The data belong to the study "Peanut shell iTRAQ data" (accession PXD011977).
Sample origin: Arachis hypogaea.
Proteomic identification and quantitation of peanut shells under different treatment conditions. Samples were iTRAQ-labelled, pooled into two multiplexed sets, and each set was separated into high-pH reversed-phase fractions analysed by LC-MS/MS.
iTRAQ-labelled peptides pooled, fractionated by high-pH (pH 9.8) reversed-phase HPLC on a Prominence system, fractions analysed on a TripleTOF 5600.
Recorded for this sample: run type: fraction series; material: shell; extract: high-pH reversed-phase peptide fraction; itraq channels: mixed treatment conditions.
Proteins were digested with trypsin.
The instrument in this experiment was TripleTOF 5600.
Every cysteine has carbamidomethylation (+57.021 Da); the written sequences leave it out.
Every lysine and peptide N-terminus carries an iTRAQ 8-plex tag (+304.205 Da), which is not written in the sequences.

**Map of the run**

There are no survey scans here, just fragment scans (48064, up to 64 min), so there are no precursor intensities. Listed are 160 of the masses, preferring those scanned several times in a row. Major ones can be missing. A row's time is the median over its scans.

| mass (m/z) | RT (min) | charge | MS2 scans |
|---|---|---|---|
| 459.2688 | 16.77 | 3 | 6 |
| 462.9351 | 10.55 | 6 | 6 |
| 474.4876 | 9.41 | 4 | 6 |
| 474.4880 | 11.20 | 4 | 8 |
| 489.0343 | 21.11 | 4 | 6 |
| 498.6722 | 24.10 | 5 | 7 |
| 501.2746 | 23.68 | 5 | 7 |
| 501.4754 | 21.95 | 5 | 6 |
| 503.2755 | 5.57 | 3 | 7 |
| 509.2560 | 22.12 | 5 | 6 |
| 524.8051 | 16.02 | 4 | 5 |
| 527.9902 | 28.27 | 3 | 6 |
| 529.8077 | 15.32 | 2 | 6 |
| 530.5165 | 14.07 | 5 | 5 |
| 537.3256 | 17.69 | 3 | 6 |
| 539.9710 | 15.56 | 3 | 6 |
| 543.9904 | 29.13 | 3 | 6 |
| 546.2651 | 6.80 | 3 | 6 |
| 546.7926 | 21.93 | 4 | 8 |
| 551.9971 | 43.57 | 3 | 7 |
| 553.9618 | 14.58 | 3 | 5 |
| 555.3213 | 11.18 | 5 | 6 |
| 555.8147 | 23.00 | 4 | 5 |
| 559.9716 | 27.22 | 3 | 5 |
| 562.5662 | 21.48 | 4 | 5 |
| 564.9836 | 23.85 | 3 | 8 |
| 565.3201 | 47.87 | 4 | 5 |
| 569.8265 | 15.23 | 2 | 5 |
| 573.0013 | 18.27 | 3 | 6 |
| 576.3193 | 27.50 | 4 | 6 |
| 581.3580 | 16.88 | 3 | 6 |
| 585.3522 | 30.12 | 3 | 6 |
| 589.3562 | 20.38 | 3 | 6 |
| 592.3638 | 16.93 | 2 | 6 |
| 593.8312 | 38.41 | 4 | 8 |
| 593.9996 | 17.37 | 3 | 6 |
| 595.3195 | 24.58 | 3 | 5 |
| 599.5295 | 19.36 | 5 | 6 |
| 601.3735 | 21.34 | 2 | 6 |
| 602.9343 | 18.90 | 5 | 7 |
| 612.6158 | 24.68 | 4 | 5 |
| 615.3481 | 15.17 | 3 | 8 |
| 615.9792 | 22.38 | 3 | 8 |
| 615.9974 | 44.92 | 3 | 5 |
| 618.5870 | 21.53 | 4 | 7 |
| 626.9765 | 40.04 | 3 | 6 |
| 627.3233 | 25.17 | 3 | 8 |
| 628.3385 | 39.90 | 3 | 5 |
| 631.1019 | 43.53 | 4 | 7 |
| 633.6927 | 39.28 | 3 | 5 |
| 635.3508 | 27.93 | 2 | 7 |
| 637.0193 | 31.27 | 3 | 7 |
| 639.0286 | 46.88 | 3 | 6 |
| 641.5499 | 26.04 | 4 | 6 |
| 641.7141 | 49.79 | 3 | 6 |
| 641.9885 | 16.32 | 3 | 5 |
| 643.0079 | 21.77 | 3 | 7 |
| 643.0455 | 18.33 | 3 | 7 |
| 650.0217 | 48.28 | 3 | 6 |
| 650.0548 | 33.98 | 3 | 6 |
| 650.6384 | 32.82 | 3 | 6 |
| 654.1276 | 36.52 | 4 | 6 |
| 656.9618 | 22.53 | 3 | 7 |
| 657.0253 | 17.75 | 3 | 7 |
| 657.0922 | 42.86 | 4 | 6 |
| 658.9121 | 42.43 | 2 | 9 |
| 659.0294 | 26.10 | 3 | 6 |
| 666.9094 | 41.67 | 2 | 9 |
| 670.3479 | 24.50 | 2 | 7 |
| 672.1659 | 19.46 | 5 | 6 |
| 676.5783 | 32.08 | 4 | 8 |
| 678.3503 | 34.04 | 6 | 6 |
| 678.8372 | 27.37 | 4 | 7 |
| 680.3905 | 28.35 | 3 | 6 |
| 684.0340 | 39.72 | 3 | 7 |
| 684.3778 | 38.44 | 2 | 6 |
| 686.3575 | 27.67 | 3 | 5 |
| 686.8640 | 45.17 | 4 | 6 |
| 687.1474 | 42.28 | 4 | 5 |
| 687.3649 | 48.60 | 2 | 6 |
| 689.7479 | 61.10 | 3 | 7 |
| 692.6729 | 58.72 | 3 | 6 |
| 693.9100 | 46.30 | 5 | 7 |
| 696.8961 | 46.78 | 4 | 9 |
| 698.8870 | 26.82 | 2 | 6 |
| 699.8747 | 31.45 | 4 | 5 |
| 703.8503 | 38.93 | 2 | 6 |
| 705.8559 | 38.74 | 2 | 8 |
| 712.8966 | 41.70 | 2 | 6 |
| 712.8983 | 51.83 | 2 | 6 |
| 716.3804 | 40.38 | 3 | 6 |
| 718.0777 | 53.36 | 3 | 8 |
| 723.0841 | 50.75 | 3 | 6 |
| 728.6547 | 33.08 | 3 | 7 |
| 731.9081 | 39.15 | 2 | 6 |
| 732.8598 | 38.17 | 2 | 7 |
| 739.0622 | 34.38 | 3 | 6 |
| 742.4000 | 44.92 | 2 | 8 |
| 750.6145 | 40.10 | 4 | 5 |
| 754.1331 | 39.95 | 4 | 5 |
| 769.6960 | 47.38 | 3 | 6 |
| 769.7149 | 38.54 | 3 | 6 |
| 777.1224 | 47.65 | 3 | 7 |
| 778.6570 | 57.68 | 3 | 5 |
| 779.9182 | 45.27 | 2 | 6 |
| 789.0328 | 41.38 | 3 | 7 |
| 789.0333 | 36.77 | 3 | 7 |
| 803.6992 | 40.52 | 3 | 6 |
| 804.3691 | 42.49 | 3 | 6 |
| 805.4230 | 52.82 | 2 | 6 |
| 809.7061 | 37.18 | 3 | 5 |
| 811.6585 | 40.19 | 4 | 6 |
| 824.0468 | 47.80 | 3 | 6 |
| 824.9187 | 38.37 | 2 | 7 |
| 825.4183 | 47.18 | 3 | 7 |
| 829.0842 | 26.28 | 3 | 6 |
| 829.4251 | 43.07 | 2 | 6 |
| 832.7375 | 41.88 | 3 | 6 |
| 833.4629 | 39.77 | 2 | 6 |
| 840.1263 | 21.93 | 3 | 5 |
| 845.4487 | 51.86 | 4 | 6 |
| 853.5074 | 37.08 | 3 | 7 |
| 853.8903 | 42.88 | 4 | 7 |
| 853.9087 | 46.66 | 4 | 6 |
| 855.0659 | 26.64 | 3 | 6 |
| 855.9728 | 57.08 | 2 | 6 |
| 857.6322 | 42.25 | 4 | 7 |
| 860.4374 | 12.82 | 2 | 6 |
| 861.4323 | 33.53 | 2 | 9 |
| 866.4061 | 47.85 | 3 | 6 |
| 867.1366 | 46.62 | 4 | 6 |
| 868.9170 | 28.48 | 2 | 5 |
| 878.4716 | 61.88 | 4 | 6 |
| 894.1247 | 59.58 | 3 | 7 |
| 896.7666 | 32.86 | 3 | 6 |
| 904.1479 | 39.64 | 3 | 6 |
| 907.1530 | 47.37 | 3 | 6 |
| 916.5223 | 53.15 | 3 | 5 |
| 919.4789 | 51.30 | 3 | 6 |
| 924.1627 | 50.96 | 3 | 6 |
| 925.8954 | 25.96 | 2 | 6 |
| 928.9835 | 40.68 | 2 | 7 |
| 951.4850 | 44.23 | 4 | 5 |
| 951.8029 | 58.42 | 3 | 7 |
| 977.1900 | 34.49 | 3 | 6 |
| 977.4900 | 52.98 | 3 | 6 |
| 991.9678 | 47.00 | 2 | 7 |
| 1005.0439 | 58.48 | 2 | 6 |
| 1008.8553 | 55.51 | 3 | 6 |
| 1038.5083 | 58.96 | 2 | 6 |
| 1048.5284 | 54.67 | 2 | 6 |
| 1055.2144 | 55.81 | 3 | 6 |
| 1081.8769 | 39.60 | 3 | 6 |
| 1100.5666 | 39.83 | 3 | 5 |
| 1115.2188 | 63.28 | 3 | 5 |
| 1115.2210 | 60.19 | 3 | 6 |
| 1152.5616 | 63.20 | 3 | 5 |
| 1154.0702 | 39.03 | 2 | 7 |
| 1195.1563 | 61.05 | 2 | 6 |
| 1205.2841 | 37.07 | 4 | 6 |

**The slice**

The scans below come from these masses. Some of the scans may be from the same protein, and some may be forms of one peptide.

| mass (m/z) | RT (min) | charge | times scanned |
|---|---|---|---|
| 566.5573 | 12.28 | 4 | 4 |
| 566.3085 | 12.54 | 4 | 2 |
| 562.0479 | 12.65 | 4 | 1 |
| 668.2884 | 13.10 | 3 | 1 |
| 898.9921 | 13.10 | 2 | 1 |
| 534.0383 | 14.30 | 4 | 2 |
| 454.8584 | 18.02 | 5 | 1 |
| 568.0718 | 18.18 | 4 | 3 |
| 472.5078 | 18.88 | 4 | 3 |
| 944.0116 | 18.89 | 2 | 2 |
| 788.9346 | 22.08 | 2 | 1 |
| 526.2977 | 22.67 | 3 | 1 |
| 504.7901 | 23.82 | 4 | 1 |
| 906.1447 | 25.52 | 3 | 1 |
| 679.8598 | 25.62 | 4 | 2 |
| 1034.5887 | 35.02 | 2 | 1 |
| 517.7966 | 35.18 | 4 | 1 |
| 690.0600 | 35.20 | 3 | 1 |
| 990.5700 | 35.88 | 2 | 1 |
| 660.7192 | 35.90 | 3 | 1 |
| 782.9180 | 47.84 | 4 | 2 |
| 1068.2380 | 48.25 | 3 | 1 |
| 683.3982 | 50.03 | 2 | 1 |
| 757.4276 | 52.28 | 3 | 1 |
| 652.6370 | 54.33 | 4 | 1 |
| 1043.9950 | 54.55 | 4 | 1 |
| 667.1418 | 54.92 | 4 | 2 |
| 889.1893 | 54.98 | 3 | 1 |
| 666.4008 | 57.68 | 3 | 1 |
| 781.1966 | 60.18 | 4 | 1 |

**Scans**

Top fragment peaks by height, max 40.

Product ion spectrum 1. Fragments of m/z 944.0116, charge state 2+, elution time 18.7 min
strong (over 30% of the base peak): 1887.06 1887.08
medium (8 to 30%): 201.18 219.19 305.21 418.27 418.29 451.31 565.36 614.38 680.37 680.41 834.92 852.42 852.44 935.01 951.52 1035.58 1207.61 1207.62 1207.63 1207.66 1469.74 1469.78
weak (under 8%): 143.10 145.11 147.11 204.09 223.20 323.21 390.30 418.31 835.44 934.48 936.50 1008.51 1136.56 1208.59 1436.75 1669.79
Best hit: LFDGDVGQHYK
Confidence in the match: almost certain, 99%
Other candidates: none found
Matched peaks:
305.21	whole tag
390.30	a1
418.29	b1
565.36	b2
614.38	y2
852.44	b5
935.01	precursor-H2O 2+
936.50	y5
951.52	b6
1008.51	b7
1035.58	y6
1207.63	y8
1469.74	y10

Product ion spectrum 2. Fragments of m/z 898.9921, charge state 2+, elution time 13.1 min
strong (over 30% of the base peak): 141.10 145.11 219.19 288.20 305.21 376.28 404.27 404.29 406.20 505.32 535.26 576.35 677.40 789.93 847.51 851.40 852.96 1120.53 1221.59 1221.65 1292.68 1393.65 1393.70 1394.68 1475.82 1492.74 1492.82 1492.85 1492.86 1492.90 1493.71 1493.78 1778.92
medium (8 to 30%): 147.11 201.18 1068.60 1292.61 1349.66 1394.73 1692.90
Best hit: VTATGIVTGGTEGSSR
Confidence in the match: highly likely, 90%
Other candidates: none found
Matched peaks:
305.21	whole tag
376.28	a1
404.29	b1
406.20	y4
505.32	b2
576.35	b3
677.40	b4
847.51	b6
851.40	y9
1120.53	y12
1221.59	y13
1292.61	y14
1393.70	y15

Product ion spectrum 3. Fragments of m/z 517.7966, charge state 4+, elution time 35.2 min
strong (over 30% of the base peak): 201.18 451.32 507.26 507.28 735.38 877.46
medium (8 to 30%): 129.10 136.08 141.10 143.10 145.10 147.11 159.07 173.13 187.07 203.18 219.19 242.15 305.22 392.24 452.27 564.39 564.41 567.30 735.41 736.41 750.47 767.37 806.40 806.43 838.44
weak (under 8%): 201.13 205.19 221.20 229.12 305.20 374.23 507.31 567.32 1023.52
Best hit: SDIDAALQSLN[Deamidated]ALK
Confidence in the match: highly likely, 95%
Other candidates: none found
Matched peaks:
187.07	internal-DA
229.12	internal-DI
392.24	b1
451.32	y1
507.28	b2
564.41	y2
735.38	b4
750.47	y4
806.43	b5
877.46	b6

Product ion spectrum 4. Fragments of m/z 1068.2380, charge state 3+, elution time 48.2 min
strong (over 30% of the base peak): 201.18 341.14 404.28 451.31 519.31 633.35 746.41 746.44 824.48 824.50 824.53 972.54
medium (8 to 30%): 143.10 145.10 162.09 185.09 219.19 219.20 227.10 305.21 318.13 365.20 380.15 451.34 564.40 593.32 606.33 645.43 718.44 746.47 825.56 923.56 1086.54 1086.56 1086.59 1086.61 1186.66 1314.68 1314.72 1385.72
Best hit: VDNLPENVEATTDVTYDVVPYLK
Confidence in the match: almost certain, 99%
Other candidates: none found
Matched peaks:
227.10	internal-PE
341.14	internal-PEN
404.28	b1
451.31	y1
519.31	b2
564.40	y2
633.35	b3
718.44	a4
746.44	b4
824.53	y4
972.54	b6
1086.56	b7
1314.68	b9
1385.72	b10

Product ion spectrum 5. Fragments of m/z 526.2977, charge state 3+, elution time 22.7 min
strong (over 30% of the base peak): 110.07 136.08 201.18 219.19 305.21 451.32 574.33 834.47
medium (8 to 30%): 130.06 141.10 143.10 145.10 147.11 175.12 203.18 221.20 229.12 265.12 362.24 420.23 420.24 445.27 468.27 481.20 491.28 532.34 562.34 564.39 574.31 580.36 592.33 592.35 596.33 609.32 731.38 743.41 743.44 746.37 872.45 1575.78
Best hit: WTIEYEK
Confidence in the match: about even, 50%
Other candidates: WTLEYEK (about even, 50%)
Mass alone cannot separate the I and L versions.
Matched peaks for the first candidate:
136.08	imm. Y
451.32	y1
491.28	b1
562.34	y2-H2O
574.33	b2-H2O
580.36	y2
592.35	b2
743.44	y3
834.47	b4

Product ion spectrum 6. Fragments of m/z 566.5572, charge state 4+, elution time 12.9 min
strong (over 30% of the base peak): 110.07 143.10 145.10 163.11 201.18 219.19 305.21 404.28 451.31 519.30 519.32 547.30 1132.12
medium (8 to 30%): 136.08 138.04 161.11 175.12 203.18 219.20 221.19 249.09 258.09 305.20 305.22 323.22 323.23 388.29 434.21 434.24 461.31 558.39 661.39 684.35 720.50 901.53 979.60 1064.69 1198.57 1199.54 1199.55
Best hit: VN[Deamidated]LKPCEQ[Deamidated]HIMQR
Confidence in the match: highly likely, 90%
Other candidates: VN[Deamidated]LKPCEQHIMQR at M+1 (less likely, 5%)
Either deamidation, or the instrument picked a heavier isotope.
Matched peaks for the first candidate:
110.07	imm. H
175.12	y1
404.28	b1
434.21	y3
547.30	y4
661.39	b6 2+
684.35	y5
1064.69	b4
1199.54	y9

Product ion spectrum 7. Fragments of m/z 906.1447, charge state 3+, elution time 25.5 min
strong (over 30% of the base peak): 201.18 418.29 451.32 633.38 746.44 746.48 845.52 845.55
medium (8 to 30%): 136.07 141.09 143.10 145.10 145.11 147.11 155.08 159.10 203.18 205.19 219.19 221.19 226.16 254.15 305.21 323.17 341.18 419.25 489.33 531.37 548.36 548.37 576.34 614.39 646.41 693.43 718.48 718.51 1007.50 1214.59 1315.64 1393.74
Best hit: IASGLVPGVSSETYQDDNQK
Confidence in the match: highly likely, 90%
Other candidates: none found
Matched peaks:
136.07	imm. Y
155.08	internal-PG
341.18	internal-PGVS
418.29	b1
451.32	y1
489.33	b2
548.37	a3
633.38	b4
693.43	y3
746.48	b5
845.55	b6
1214.59	y7
1315.64	y8

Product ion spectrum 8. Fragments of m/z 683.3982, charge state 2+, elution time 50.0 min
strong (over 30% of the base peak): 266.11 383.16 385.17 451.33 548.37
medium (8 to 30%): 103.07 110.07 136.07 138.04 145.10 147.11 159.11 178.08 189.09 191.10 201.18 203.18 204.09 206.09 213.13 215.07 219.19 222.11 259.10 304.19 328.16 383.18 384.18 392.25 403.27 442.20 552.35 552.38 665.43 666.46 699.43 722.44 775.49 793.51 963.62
Best hit: no reliable match

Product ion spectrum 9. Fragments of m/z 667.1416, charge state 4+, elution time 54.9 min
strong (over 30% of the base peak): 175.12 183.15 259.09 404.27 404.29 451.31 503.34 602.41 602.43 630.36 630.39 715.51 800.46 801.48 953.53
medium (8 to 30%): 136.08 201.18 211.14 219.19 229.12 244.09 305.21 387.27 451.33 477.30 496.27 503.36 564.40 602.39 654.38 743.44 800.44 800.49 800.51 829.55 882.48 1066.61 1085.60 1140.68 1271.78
Best hit: VVVLNTNNLPLVGEVGLGADLVR
Confidence in the match: almost certain, 99%
Other candidates: none found
Matched peaks:
175.12	y1
229.12	internal-EV
244.09	internal-GAD
387.27	y3
404.29	b1
496.27	internal-PLVGE
503.34	b2
602.41	b3
630.36	y6
715.51	b4
743.44	y7
800.46	y8
829.55	b5
1085.60	y11
1140.68	b8-H2O
1271.78	b9
Likely also present: VSYIDAILGTTIK (3+, m/z 668.07): b3 654.38, b5 882.48, b6 953.53, b7 1066.61

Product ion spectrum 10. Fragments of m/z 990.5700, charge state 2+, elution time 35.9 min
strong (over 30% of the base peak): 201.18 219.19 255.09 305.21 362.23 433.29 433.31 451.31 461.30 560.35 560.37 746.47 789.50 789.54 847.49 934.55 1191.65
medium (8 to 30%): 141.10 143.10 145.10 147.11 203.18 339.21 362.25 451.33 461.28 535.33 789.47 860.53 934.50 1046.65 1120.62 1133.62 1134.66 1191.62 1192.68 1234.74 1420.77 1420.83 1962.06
Best hit: GVVWTSWAPQLK
Confidence in the match: almost certain, 99%
Other candidates: none found
Matched peaks:
305.21	whole tag
362.23	b1
433.31	a2
451.31	y1
461.30	b2
560.37	b3
789.50	y4
847.49	b5
860.53	y5
1046.65	y6
1120.62	b7
1191.65	b8
1420.77	y9

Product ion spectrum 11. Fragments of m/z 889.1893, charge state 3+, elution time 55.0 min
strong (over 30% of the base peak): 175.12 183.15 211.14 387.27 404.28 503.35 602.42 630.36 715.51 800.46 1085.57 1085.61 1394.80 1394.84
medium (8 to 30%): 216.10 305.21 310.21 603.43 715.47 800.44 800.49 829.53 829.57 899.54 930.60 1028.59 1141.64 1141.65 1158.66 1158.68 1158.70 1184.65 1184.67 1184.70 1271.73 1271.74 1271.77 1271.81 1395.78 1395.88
Same neutral mass as scan 9, in a different charge state and at about the same time. Recurring here: scan 9's b4, b5, b9, y1, y3, y6, y8 and y11.
Best hit: VVVLNTNNLPLVGEVGLGADLVR
Confidence in the match: almost certain, 99%
Other candidates: none found
Matched peaks:
175.12	y1
183.15	internal-LP-CO
211.14	internal-LP
216.10	internal-NT
305.21	whole tag
310.21	internal-PLV
387.27	y3
404.28	b1
503.35	b2
602.42	b3
630.36	y6
715.51	b4
800.46	y8
829.53	b5
899.54	y9
930.60	b6
1028.59	y10
1085.61	y11
1141.65	b8-NH3
1158.68	b8
1184.67	y12
1271.77	b9
1394.80	y14

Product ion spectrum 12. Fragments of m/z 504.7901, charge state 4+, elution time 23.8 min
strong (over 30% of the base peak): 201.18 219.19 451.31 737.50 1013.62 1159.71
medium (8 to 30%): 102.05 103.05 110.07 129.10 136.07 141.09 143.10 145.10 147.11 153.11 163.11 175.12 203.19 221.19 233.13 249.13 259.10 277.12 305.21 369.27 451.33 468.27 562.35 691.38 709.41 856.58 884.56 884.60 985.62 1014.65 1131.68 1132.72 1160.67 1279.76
Best hit: KFEFFEEK
Confidence in the match: about even, 60%
Other candidates: none found
Matched peaks:
102.05	imm. E
451.31	y1
562.35	y2-H2O
691.38	y3-H2O
709.41	y3
737.50	b1
856.58	a2
884.60	b2
985.62	a3
1013.62	b3
1160.67	b4

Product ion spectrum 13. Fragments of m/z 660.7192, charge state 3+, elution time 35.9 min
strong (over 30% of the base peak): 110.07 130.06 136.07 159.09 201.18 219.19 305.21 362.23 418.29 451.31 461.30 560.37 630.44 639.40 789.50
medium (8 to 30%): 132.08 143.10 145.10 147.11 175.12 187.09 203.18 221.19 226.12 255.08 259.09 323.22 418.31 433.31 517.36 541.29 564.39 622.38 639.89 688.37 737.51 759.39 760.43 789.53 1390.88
The same neutral mass as scan 10, in a different charge state and at about the same time. Recurring here: scan 10's b1, b2, b3, y1 and y4.
Best hit: GVVWTSWAPQLK
Confidence in the match: almost certain, 99%
Other candidates: none found
Matched peaks:
159.09	imm. W
305.21	whole tag
362.23	b1
433.31	a2
451.31	y1
461.30	b2
560.37	b3
564.39	y2
760.43	y10 2+
789.50	y4

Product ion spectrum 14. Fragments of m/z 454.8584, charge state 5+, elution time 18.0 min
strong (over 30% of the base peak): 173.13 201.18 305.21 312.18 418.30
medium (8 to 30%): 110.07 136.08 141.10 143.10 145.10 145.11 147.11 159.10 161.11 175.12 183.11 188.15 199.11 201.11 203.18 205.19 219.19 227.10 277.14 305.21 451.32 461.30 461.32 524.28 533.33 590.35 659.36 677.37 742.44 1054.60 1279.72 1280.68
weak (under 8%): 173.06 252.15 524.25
Best hit: LDGSISLPEPKPDHR at M+1
Confidence in the match: almost certain, 99%
Other candidates: none found
Matched peaks:
110.07	imm. H
175.12	y1
312.18	y2
418.30	b1
524.25	y4
533.33	b2
590.35	b3
659.36	b4-H2O
677.37	b4
1279.72	y8

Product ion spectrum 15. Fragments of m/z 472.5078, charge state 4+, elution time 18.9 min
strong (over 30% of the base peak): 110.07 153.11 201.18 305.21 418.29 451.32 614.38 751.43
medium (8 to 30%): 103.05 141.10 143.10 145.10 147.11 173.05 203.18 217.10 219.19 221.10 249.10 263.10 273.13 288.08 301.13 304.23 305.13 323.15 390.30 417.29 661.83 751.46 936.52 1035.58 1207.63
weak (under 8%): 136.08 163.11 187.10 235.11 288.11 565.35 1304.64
Same neutral mass as scan 1, in a different charge state and at about the same time. The peaks in common include scan 1's b1, y2, y5, y6 and y8.
Best hit: LFDGDVGQHYK
Confidence in the match: almost certain, 99%
Other candidates: none found
Matched peaks:
110.07	imm. H
136.08	imm. Y
173.05	internal-DG
235.11	internal-FD-CO
263.10	internal-FD
273.13	internal-HY-CO
288.08	internal-DGD
301.13	internal-HY
305.21	whole tag
323.15	internal-GQH
390.30	a1
418.29	b1
451.32	y1
614.38	y2
661.83	y9 2+
751.43	y3
936.52	y5
1035.58	y6
1207.63	y8
1304.64	y9-H2O

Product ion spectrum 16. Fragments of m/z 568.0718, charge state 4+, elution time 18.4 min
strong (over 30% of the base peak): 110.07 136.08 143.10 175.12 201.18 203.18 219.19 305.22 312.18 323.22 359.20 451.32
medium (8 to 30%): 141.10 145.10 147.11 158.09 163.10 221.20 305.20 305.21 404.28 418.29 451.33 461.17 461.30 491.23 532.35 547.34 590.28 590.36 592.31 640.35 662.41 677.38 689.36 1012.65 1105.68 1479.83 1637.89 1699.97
Best hit: LDGSISLPEPKPDHR
Confidence in the match: highly likely, 90%
Other candidates: none found
Matched peaks:
110.07	imm. H
175.12	y1
305.21	whole tag
312.18	y2
418.29	b1
640.35	y8 2+
677.38	b4
1479.83	y10

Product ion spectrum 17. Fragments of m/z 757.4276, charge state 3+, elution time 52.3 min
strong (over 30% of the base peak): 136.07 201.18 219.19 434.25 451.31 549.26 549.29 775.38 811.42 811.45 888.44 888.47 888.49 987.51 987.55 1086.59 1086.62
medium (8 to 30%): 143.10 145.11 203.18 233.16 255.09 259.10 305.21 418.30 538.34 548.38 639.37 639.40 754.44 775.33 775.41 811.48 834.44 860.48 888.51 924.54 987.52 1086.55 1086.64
Best hit: EDPELVVLFLGDTSK
Confidence in the match: almost certain, 99%
Other candidates: none found
Matched peaks:
305.21	whole tag
434.25	b1
451.31	y1
538.34	y2
549.29	b2
639.40	y3
775.38	b4
811.45	y5
888.47	b5
924.54	y6
987.52	b6
1086.59	b7

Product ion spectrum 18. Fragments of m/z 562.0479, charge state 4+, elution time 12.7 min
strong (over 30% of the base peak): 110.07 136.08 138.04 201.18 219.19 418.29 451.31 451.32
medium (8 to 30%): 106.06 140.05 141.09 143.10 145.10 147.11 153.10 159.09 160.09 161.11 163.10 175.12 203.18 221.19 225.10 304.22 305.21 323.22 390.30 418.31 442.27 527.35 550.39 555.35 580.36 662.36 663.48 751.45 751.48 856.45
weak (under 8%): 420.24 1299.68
Best hit: LHEGDEWHSVGGSVK
Confidence in the match: highly likely, 90%
Other candidates: none found
Matched peaks:
110.07	imm. H
159.09	imm. W
305.21	whole tag
390.30	a1
418.29	b1
451.32	y1
527.35	a2
550.39	y2
555.35	b2
751.45	y5
856.45	b5

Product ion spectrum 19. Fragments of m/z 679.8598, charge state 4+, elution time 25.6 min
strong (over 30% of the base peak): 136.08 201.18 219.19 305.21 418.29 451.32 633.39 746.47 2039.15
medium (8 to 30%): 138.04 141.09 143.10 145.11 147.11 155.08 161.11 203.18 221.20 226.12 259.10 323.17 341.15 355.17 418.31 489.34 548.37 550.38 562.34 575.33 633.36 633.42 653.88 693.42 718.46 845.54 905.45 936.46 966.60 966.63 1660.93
The same neutral mass as scan 7, in a different charge state and at about the same time. The peaks in common include that scan's b2, b4, b5, b6, y1 and y3.
Best hit: IASGLVPGVSSETYQDDNQK
Confidence in the match: highly likely, 90%
Other candidates: none found
Matched peaks:
136.08	imm. Y
155.08	internal-PG
451.32	y1
489.34	b2
548.37	a3
562.34	y2-NH3
633.39	b4
693.42	y3
746.47	b5
845.54	b6
905.45	y5-H2O
936.46	y14 2+

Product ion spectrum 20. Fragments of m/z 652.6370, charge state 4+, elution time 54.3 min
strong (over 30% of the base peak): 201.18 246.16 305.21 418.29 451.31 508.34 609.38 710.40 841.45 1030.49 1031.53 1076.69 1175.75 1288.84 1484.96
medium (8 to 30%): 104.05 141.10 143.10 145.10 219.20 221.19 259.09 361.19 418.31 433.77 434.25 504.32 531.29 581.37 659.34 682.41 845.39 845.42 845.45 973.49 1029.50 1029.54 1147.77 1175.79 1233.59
Best hit: EKPLVLLTFLADQGIN[Deamidated]AR
Confidence in the match: highly likely, 90%
Other candidates: none found
Matched peaks:
246.16	y2
305.21	whole tag
434.25	b1
531.29	y5
659.34	y6
845.42	y8
1076.69	b4
1175.75	b5
1288.84	b6
1484.96	b8-H2O

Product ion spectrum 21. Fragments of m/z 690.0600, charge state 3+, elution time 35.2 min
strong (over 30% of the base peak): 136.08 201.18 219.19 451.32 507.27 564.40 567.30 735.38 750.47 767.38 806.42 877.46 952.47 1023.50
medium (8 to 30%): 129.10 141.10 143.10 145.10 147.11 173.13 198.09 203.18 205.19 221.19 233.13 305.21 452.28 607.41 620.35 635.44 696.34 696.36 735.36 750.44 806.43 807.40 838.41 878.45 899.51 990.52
The same neutral mass as scan 3, in a different charge state and at about the same time. The peaks in common include scan 3's b2, b4, b5, b6, y1, y2 and y4.
Best hit: SDIDAALQSLN[Deamidated]ALK
Confidence in the match: almost certain, 98%
Other candidates: none found
Matched peaks:
305.21	whole tag
451.32	y1
507.27	b2
564.40	y2
620.35	b3
635.44	y3
735.38	b4
750.47	y4
806.42	b5
877.46	b6
990.52	b7

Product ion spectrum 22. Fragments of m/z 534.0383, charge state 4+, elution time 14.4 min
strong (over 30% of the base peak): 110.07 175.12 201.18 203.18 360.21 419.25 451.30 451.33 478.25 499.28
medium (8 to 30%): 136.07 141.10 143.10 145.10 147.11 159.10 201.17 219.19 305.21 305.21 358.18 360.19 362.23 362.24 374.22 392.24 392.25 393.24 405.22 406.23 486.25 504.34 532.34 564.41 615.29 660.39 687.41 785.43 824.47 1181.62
Best hit: SPPTHPPYQEMIK
Confidence in the match: highly likely, 90%
Other candidates: none found
Matched peaks:
358.18	internal-PPY
392.25	b1
451.33	y1
564.41	y2
615.29	internal-PPYQE
687.41	b4
824.47	b5

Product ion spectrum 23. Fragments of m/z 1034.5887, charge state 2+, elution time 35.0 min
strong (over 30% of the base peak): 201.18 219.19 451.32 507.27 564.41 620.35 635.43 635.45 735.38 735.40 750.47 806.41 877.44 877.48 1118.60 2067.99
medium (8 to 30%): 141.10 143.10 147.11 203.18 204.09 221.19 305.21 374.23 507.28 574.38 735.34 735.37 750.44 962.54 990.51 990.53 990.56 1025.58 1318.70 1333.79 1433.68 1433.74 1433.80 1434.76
The same neutral mass as scan 21, in a different charge state and at about the same time. The peaks in common include scan 21's b4, b5, b6, b7, y1, y2, y3 and y4.
Best hit: SDIDAALQSLN[Deamidated]ALK
Confidence in the match: almost certain, 99%
Other candidates: none found
Matched peaks:
305.21	whole tag
451.32	y1
507.27	b2
564.41	y2
620.35	b3
635.43	y3
735.38	b4
750.47	y4
806.41	b5
877.44	b6
962.54	a7
990.53	b7
1025.58	precursor-H2O 2+
1118.60	b8
1318.70	b10
1333.79	y10
1433.74	b11

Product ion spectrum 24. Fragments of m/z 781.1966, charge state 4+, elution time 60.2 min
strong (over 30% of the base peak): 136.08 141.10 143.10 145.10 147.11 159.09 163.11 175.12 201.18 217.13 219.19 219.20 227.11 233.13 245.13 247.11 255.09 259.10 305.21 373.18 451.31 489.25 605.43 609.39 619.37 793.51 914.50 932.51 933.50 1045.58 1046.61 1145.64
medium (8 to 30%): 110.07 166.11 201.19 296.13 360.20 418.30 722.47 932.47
Best hit: LSNPTDIVLPELPYVEMLALTGK
Confidence in the match: highly likely, 90%
Other candidates: none found
Matched peaks:
136.08	imm. Y
418.30	b1
609.39	y3
619.37	b3
722.47	y4
793.51	y5
914.50	b6-H2O
932.51	b6
1045.58	b7

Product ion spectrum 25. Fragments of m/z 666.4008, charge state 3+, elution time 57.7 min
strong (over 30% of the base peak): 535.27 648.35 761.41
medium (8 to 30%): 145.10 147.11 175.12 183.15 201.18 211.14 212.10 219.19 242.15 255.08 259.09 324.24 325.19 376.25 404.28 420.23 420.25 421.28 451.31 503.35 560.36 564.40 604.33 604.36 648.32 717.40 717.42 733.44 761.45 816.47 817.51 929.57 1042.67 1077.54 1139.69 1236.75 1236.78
Best hit: DDILPPIIVLQTLSR
Confidence in the match: almost certain, 99%
Other candidates: none found
Matched peaks:
175.12	y1
420.25	b1
421.28	internal-ILPP
535.27	b2
648.35	b3
717.42	y6
929.57	y8
1042.67	y9
1139.69	y10
1236.78	y11

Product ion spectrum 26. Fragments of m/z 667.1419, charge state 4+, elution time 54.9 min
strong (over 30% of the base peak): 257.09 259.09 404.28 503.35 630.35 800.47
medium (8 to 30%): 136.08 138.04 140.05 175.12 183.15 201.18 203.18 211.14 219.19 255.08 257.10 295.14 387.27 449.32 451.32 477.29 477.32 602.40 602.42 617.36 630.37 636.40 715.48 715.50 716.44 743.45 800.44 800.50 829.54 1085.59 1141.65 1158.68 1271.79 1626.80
Same precursor as scan 9 and at about the same time. The peaks in common include scan 9's b4, b5, y1, y3, y6, y7, y8 and y11.
Best hit: VVVLNTNNLPLVGEVGLGADLVR
Confidence in the match: almost certain, 99%
Other candidates: none found
Matched peaks:
175.12	y1
183.15	internal-LP-CO
211.14	internal-LP
387.27	y3
404.28	b1
503.35	b2
602.42	b3
630.35	y6
715.50	b4
743.45	y7
800.47	y8
829.54	b5
1085.59	y11
1141.65	b8-NH3
1158.68	b8

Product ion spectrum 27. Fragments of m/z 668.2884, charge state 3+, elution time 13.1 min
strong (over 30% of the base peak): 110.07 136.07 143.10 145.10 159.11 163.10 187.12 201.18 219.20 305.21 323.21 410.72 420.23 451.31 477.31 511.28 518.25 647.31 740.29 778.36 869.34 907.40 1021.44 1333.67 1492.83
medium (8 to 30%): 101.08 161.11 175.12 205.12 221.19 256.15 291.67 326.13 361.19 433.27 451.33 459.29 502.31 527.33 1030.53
Best hit: CCDELNEMENTQR
Confidence in the match: almost certain, 99%
Other candidates: none found
Matched peaks:
175.12	y1
647.31	y5
778.36	y6
869.34	b4
907.40	y7
1021.44	y8

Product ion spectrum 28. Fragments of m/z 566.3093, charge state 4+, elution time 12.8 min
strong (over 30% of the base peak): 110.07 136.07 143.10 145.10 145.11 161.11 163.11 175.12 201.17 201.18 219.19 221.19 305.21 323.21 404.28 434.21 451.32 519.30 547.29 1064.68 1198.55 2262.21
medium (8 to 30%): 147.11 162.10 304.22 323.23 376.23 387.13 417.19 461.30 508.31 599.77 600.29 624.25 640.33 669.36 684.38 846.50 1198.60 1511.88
Relative to scan 6, this peptide measures about 0.99 Da lighter. Shared peaks include that scan's b1, b4, y1, y3 and y4. Shifted by that mass: that scan's y9 to 1198.55.
Best hit: VN[Deamidated]LKPCEQHIMQR
Confidence in the match: almost certain, 99%
Other candidates: none found
Matched peaks:
110.07	imm. H
175.12	y1
305.21	whole tag
387.13	internal-PCE
404.28	b1
417.19	y3-NH3
434.21	y3
519.30	b2
547.29	y4
599.77	y9 2+
1064.68	b4
1198.55	y9
2262.21	precursor

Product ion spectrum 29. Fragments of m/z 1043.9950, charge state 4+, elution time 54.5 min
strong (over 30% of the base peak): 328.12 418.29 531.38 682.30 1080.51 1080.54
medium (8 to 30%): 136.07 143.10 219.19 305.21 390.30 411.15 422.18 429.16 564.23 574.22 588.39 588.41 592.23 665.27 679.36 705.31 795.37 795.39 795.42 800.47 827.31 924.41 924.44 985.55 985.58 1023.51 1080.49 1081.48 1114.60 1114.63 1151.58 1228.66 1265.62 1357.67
Best hit: LIGPDGQENEFEAPDDTYILDAAENAGVELPYSCR
Confidence in the match: highly likely, 90%
Other candidates: none found
Matched peaks:
136.07	imm. Y
305.21	whole tag
390.30	a1
418.29	b1
422.18	y3
429.16	internal-PDDT
531.38	b2
588.39	b3
665.27	y5-NH3
682.30	y5
795.39	y6
800.47	b5
924.41	y7
985.55	b7
1023.51	y8
1080.51	y9
1114.60	b8
1228.66	b9
1357.67	b10

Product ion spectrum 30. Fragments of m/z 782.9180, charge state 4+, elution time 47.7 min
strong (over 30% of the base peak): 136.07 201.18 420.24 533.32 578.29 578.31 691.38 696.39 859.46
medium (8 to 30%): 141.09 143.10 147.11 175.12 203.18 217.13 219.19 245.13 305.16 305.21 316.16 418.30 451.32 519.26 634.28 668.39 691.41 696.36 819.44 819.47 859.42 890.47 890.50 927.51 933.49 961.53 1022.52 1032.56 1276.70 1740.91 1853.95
Best hit: DLYYYNGNKLPFAAAQIGQAFR
Confidence in the match: almost certain, 99%
Other candidates: none found
Matched peaks:
136.07	imm. Y
175.12	y1
217.13	internal-PF-CO
245.13	internal-PF
305.16	y2-NH3
420.24	b1
533.32	b2
578.31	y5
668.39	a3
691.38	y6
696.39	b3
819.44	y7
859.46	b4
890.50	y8
961.53	y9
1022.52	b5
1032.56	y10
1276.70	y12

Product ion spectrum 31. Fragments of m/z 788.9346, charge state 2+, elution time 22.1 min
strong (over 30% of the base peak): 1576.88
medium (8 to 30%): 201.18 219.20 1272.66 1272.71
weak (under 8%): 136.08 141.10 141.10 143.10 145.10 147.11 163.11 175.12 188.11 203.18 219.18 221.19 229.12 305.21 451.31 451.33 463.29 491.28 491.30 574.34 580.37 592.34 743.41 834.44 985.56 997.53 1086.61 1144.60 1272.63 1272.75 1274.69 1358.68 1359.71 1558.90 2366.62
Best hit: WTIEYEK
Confidence in the match: about even, 45%
Other candidates: WTLEYEK (about even, 45%)
Mass alone cannot separate the I and L versions.
Matched peaks for the first candidate:
136.08	imm. Y
305.21	whole tag
451.31	y1
463.29	a1
491.30	b1
574.34	b2-H2O
580.37	y2
592.34	b2
985.56	y5
997.53	b5
1086.61	y6

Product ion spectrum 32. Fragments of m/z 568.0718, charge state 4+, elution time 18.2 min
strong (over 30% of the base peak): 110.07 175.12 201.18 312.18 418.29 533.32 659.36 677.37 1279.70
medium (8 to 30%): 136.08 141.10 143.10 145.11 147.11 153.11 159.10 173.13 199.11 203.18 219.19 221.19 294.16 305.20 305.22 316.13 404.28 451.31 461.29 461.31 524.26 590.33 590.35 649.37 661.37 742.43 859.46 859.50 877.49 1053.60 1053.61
The same precursor as scan 16 and at about the same time. The peaks in common include that scan's b1, b4, y1 and y2.
Best hit: LDGSISLPEPKPDHR
Confidence in the match: almost certain, 99%
Other candidates: none found
Matched peaks:
110.07	imm. H
175.12	y1
312.18	y2
418.29	b1
524.26	y4
533.32	b2
590.35	b3
659.36	b4-H2O
677.37	b4
859.50	b6-H2O
877.49	b6
1053.61	y6
1279.70	y8

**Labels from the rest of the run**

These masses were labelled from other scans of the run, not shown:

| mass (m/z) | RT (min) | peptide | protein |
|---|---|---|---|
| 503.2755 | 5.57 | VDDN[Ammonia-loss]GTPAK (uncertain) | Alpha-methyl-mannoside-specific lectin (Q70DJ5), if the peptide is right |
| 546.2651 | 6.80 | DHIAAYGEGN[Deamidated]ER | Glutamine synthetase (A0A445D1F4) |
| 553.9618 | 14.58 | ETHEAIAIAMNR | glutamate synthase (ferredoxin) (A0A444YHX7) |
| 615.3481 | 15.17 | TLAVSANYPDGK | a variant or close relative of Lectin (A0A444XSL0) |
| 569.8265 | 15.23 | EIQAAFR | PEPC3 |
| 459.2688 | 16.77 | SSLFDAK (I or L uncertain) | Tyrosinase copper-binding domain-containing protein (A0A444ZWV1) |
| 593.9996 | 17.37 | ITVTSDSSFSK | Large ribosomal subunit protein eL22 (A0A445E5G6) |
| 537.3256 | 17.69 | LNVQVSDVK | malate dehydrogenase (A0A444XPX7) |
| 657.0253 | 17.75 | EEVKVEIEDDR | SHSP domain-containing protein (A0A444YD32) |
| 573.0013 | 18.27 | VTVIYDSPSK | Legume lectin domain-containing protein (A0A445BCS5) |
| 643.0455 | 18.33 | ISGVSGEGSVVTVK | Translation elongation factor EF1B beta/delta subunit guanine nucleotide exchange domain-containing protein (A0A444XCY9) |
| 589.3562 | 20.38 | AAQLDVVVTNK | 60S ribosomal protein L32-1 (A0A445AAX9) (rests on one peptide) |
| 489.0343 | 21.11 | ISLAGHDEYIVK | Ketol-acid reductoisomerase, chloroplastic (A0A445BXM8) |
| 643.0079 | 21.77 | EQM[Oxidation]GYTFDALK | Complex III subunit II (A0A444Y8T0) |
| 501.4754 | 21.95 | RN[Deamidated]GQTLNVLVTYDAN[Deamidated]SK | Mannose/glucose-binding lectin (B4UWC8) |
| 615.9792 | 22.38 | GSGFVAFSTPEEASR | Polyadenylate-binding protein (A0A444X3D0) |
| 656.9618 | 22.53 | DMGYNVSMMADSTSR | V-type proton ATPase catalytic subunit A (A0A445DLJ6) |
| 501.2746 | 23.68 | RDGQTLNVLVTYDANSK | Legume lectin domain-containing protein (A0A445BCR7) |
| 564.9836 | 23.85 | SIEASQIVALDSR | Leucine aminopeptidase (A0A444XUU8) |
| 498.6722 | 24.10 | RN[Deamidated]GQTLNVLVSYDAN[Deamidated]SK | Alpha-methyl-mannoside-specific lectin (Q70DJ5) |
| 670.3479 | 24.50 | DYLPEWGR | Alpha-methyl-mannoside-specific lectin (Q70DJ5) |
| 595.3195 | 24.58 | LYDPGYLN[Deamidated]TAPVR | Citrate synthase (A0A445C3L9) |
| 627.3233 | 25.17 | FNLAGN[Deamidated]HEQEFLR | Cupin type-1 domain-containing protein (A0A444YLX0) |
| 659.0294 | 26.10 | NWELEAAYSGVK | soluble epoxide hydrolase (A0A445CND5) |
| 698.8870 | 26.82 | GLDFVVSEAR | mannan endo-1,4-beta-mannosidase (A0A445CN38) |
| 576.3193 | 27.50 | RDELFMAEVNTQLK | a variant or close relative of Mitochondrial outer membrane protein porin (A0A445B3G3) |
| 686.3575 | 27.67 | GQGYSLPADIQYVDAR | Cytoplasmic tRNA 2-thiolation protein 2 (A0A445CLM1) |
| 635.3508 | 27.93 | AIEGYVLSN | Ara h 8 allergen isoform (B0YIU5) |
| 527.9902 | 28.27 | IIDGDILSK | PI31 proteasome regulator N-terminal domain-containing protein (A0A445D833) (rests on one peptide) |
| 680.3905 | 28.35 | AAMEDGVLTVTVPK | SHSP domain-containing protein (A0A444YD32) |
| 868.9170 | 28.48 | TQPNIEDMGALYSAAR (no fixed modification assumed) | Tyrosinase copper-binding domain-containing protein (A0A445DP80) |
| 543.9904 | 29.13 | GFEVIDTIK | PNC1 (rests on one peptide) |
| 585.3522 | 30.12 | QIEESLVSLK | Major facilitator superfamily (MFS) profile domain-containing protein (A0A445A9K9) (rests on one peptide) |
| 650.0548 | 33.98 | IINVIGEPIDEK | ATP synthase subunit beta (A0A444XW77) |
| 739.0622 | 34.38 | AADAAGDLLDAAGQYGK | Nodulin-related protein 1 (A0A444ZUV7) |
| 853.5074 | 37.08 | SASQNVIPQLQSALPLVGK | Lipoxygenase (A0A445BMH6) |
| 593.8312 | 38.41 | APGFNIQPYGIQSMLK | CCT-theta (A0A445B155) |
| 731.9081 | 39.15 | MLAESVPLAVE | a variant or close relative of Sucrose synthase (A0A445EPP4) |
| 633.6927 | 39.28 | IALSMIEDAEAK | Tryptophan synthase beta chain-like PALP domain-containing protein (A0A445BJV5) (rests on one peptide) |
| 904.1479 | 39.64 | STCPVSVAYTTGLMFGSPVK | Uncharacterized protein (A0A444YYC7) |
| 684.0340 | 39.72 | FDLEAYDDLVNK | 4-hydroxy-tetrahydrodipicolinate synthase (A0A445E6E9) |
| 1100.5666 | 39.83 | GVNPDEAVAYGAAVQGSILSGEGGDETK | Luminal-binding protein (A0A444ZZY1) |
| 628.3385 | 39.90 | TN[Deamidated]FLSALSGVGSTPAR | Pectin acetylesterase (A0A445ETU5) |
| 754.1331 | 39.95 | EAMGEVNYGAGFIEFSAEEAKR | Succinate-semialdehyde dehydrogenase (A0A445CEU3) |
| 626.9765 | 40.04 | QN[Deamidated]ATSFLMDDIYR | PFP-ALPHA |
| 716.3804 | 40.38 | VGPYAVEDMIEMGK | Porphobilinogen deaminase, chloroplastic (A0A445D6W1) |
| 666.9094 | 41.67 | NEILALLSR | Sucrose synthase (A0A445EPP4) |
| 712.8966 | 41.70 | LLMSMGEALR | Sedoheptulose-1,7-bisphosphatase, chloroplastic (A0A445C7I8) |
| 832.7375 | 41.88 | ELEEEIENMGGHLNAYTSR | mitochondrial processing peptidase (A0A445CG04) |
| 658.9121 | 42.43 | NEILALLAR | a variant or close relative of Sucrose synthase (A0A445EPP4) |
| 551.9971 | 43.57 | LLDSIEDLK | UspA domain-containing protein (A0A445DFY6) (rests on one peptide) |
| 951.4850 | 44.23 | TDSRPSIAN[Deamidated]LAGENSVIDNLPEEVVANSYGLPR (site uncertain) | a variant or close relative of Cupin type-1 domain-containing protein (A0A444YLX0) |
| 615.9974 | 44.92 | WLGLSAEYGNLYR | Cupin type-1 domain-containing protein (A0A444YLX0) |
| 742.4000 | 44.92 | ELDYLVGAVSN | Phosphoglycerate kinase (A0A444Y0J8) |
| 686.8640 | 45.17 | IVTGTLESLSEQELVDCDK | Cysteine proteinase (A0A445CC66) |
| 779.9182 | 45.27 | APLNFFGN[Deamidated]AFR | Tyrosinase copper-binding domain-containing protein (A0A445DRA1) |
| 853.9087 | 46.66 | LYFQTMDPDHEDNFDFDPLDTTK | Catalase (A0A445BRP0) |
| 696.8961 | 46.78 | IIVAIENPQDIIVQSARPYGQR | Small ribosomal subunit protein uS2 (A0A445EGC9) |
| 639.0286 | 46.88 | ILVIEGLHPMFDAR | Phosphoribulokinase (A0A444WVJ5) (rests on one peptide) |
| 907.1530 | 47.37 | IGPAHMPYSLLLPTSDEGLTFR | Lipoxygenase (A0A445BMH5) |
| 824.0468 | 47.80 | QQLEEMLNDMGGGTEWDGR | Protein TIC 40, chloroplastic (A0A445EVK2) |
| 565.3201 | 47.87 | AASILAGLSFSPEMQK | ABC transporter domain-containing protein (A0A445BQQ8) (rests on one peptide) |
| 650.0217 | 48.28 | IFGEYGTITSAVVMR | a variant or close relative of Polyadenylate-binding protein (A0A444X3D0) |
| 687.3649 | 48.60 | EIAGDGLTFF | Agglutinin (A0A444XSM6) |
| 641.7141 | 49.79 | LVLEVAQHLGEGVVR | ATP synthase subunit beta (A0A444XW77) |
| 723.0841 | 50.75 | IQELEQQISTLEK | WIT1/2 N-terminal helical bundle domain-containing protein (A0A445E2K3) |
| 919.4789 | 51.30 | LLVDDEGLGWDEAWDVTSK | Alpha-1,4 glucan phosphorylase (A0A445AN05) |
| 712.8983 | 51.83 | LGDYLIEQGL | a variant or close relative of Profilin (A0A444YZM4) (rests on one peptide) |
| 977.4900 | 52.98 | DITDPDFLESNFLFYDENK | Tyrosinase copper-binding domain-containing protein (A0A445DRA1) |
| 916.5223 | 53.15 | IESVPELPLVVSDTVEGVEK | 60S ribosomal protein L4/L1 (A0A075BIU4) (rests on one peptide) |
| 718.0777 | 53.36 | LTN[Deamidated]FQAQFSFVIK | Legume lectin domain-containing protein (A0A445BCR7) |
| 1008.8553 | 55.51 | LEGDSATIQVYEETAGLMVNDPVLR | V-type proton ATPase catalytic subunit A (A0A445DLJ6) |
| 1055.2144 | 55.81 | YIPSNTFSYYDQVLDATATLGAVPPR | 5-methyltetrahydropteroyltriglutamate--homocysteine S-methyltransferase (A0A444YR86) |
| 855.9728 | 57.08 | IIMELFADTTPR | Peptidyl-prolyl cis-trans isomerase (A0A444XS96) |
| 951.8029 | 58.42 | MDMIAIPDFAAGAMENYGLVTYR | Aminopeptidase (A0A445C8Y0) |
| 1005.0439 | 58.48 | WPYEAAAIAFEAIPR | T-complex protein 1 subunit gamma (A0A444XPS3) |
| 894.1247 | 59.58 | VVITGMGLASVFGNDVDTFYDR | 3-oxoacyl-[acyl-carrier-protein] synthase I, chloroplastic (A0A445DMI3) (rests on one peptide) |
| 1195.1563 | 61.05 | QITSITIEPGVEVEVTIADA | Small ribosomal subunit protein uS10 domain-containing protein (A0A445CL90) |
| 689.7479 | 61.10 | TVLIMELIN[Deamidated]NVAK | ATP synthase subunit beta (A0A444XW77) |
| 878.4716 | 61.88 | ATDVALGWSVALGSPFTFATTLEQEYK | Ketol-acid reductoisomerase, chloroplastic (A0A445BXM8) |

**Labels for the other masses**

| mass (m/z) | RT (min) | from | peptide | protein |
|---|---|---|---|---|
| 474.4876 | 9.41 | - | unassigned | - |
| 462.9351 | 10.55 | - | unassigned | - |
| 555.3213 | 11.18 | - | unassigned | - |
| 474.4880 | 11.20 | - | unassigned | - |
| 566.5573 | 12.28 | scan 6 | VN[Deamidated]LKPCEQ[Deamidated]HIMQR | Conglutin (Q647G9) |
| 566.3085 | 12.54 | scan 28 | VN[Deamidated]LKPCEQHIMQR | Conglutin (Q647G9) |
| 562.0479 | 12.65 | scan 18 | LHEGDEWHSVGGSVK | Bet v I/Major latex protein domain-containing protein (A0A444XZU4) |
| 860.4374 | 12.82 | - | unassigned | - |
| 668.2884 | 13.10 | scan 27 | CCDELNEMENTQR | Conglutin (Q647G9) |
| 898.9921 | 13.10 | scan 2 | VTATGIVTGGTEGSSR | Ig-like domain-containing protein (A0A445DUH8) |
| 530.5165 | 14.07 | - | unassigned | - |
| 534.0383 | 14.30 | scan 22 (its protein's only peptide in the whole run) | SPPTHPPYQEMIK | H15 domain-containing protein (A0A445EFE6) (rests on one peptide) |
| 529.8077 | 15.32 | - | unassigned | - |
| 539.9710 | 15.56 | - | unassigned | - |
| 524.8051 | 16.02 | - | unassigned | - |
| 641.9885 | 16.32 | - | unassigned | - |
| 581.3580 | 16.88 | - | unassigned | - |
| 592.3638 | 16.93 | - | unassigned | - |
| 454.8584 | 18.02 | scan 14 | LDGSISLPEPKPDHR at M+1 | Cupin type-1 domain-containing protein (A0A444Y8A4) |
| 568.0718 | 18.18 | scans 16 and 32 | LDGSISLPEPKPDHR | Cupin type-1 domain-containing protein (A0A444Y8A4) |
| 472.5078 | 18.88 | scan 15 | LFDGDVGQHYK | Bet v I/Major latex protein domain-containing protein (A0A444XZU4) |
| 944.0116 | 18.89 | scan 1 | LFDGDVGQHYK | Bet v I/Major latex protein domain-containing protein (A0A444XZU4) |
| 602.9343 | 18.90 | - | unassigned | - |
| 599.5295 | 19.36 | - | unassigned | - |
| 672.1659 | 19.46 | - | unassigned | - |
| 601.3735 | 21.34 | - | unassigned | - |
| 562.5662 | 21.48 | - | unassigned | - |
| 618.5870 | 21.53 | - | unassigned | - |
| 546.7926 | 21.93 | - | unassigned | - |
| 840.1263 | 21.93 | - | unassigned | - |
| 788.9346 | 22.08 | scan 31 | WTIEYEK (I or L uncertain) | a variant or close relative of Bet v I/Major latex protein domain-containing protein (A0A444XZU4) |
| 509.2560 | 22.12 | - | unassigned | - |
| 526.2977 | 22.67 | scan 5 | WTIEYEK (I or L uncertain) | a variant or close relative of Bet v I/Major latex protein domain-containing protein (A0A444XZU4) |
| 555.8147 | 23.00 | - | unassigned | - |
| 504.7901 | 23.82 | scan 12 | KFEFFEEK (uncertain) | Vacuolar protein sorting-associated protein 11 homolog (A0A445EBG8), if the peptide is right |
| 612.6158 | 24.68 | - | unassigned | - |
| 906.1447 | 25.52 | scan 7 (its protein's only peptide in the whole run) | IASGLVPGVSSETYQDDNQK | Methyltransferase (A0A444ZUP3) (rests on one peptide) |
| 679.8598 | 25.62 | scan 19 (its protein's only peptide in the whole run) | IASGLVPGVSSETYQDDNQK | Methyltransferase (A0A444ZUP3) (rests on one peptide) |
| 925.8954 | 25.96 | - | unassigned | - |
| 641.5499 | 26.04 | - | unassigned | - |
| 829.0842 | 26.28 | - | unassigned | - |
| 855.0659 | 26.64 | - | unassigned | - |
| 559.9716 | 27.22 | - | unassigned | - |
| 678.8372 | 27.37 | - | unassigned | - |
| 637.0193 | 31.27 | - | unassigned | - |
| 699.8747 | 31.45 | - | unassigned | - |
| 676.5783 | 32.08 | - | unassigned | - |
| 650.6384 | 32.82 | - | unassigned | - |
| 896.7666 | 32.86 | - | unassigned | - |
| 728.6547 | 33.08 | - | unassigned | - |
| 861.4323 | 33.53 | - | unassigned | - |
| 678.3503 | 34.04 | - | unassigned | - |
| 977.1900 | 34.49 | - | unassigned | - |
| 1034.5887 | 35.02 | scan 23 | SDIDAALQSLN[Deamidated]ALK | glycine--tRNA ligase (A0A445D9W9) |
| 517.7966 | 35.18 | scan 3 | SDIDAALQSLN[Deamidated]ALK | glycine--tRNA ligase (A0A445D9W9) |
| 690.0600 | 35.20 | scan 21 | SDIDAALQSLN[Deamidated]ALK | glycine--tRNA ligase (A0A445D9W9) |
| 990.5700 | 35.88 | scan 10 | GVVWTSWAPQLK | Glycosyltransferase (A0A444ZVQ8) |
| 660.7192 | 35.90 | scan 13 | GVVWTSWAPQLK | Glycosyltransferase (A0A444ZVQ8) |
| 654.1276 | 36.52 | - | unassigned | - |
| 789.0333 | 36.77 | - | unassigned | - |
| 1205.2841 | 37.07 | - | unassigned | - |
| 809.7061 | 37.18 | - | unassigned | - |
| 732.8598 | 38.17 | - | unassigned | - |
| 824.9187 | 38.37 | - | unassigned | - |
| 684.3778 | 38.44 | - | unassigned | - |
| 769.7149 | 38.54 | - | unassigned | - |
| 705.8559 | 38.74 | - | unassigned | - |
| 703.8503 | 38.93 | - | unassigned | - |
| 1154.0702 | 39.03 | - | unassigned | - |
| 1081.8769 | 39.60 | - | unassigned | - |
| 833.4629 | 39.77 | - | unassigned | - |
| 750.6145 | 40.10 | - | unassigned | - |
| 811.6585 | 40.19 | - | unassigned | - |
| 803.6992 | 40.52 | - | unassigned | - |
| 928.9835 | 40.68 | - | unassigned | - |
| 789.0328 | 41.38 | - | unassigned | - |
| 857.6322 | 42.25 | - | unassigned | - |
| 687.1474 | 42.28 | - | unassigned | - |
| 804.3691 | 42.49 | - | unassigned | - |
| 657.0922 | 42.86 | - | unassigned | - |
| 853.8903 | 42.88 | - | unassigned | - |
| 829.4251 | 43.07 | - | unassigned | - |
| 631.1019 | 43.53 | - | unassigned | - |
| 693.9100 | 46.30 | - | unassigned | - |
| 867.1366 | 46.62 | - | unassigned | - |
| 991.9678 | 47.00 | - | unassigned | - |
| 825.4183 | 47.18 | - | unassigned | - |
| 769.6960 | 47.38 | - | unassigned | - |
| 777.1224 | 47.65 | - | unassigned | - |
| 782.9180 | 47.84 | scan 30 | DLYYYNGNKLPFAAAQIGQAFR | glycine--tRNA ligase (A0A445D9W9) |
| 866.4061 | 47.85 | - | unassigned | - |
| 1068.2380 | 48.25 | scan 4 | VDNLPENVEATTDVTYDVVPYLK | a variant or close relative of Glycosyltransferase (A0A444ZVQ8) |
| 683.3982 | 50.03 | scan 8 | unassigned | - |
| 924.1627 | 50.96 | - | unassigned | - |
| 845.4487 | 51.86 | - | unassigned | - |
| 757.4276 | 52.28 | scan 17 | EDPELVVLFLGDTSK | Cupin type-1 domain-containing protein (A0A444Y8A4) |
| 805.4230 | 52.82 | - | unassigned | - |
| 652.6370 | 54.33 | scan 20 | EKPLVLLTFLADQGIN[Deamidated]AR | Glycosyltransferase (A0A444ZVQ8) |
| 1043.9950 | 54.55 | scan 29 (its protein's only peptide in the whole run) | LIGPDGQENEFEAPDDTYILDAAENAGVELPYSCR | Ferredoxin (A0A445E4Z6) (rests on one peptide) |
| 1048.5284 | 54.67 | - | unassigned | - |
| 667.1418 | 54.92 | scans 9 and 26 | VVVLNTNNLPLVGEVGLGADLVR | Cupin type-1 domain-containing protein (A0A444Y8A4) |
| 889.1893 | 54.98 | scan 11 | VVVLNTNNLPLVGEVGLGADLVR | Cupin type-1 domain-containing protein (A0A444Y8A4) |
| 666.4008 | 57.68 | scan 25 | DDILPPIIVLQTLSR | Vacuolar protein sorting-associated protein 11 homolog (A0A445EBG8) |
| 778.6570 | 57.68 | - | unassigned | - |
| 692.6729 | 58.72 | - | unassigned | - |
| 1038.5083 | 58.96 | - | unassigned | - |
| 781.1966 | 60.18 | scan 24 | LSNPTDIVLPELPYVEMLALTGK | Ig-like domain-containing protein (A0A445DUH8) |
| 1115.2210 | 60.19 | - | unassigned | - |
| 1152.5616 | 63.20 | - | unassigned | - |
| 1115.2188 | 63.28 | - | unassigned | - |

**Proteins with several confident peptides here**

- Scans 1, 5, 15, 18 and 31: 3 peptides of Bet v I/Major latex protein domain-containing protein (Ahy_B08g090263, A0A444XZU4) or of its close relatives.
- Scans 2 and 24: 2 peptides of Ig-like domain-containing protein (Ahy_A03g012942, A0A445DUH8). These scans cover residues 800-815 and 1357-1379 of its 1699 residues.
- Scans 3, 21, 23 and 30: 2 peptides of glycine--tRNA ligase (Ahy_A04g017085, A0A445D9W9). These scans cover residues 72-85 and 301-322 of its 469 residues.
- Scans 4, 10, 13 and 20: 3 peptides of Glycosyltransferase (Ahy_B03g062857, A0A444ZVQ8) or of its close relatives.
- Scans 6, 27 and 28: 2 peptides of Conglutin (Q647G9). These scans cover residues 42-54 and 79-91 of its 145 residues.
- Scans 9, 11, 14, 16, 17, 26 and 32: 3 peptides of Cupin type-1 domain-containing protein (Ahy_B08g094160, A0A444Y8A4). These scans cover residues 104-118, 171-185 and 207-229 of its 356 residues.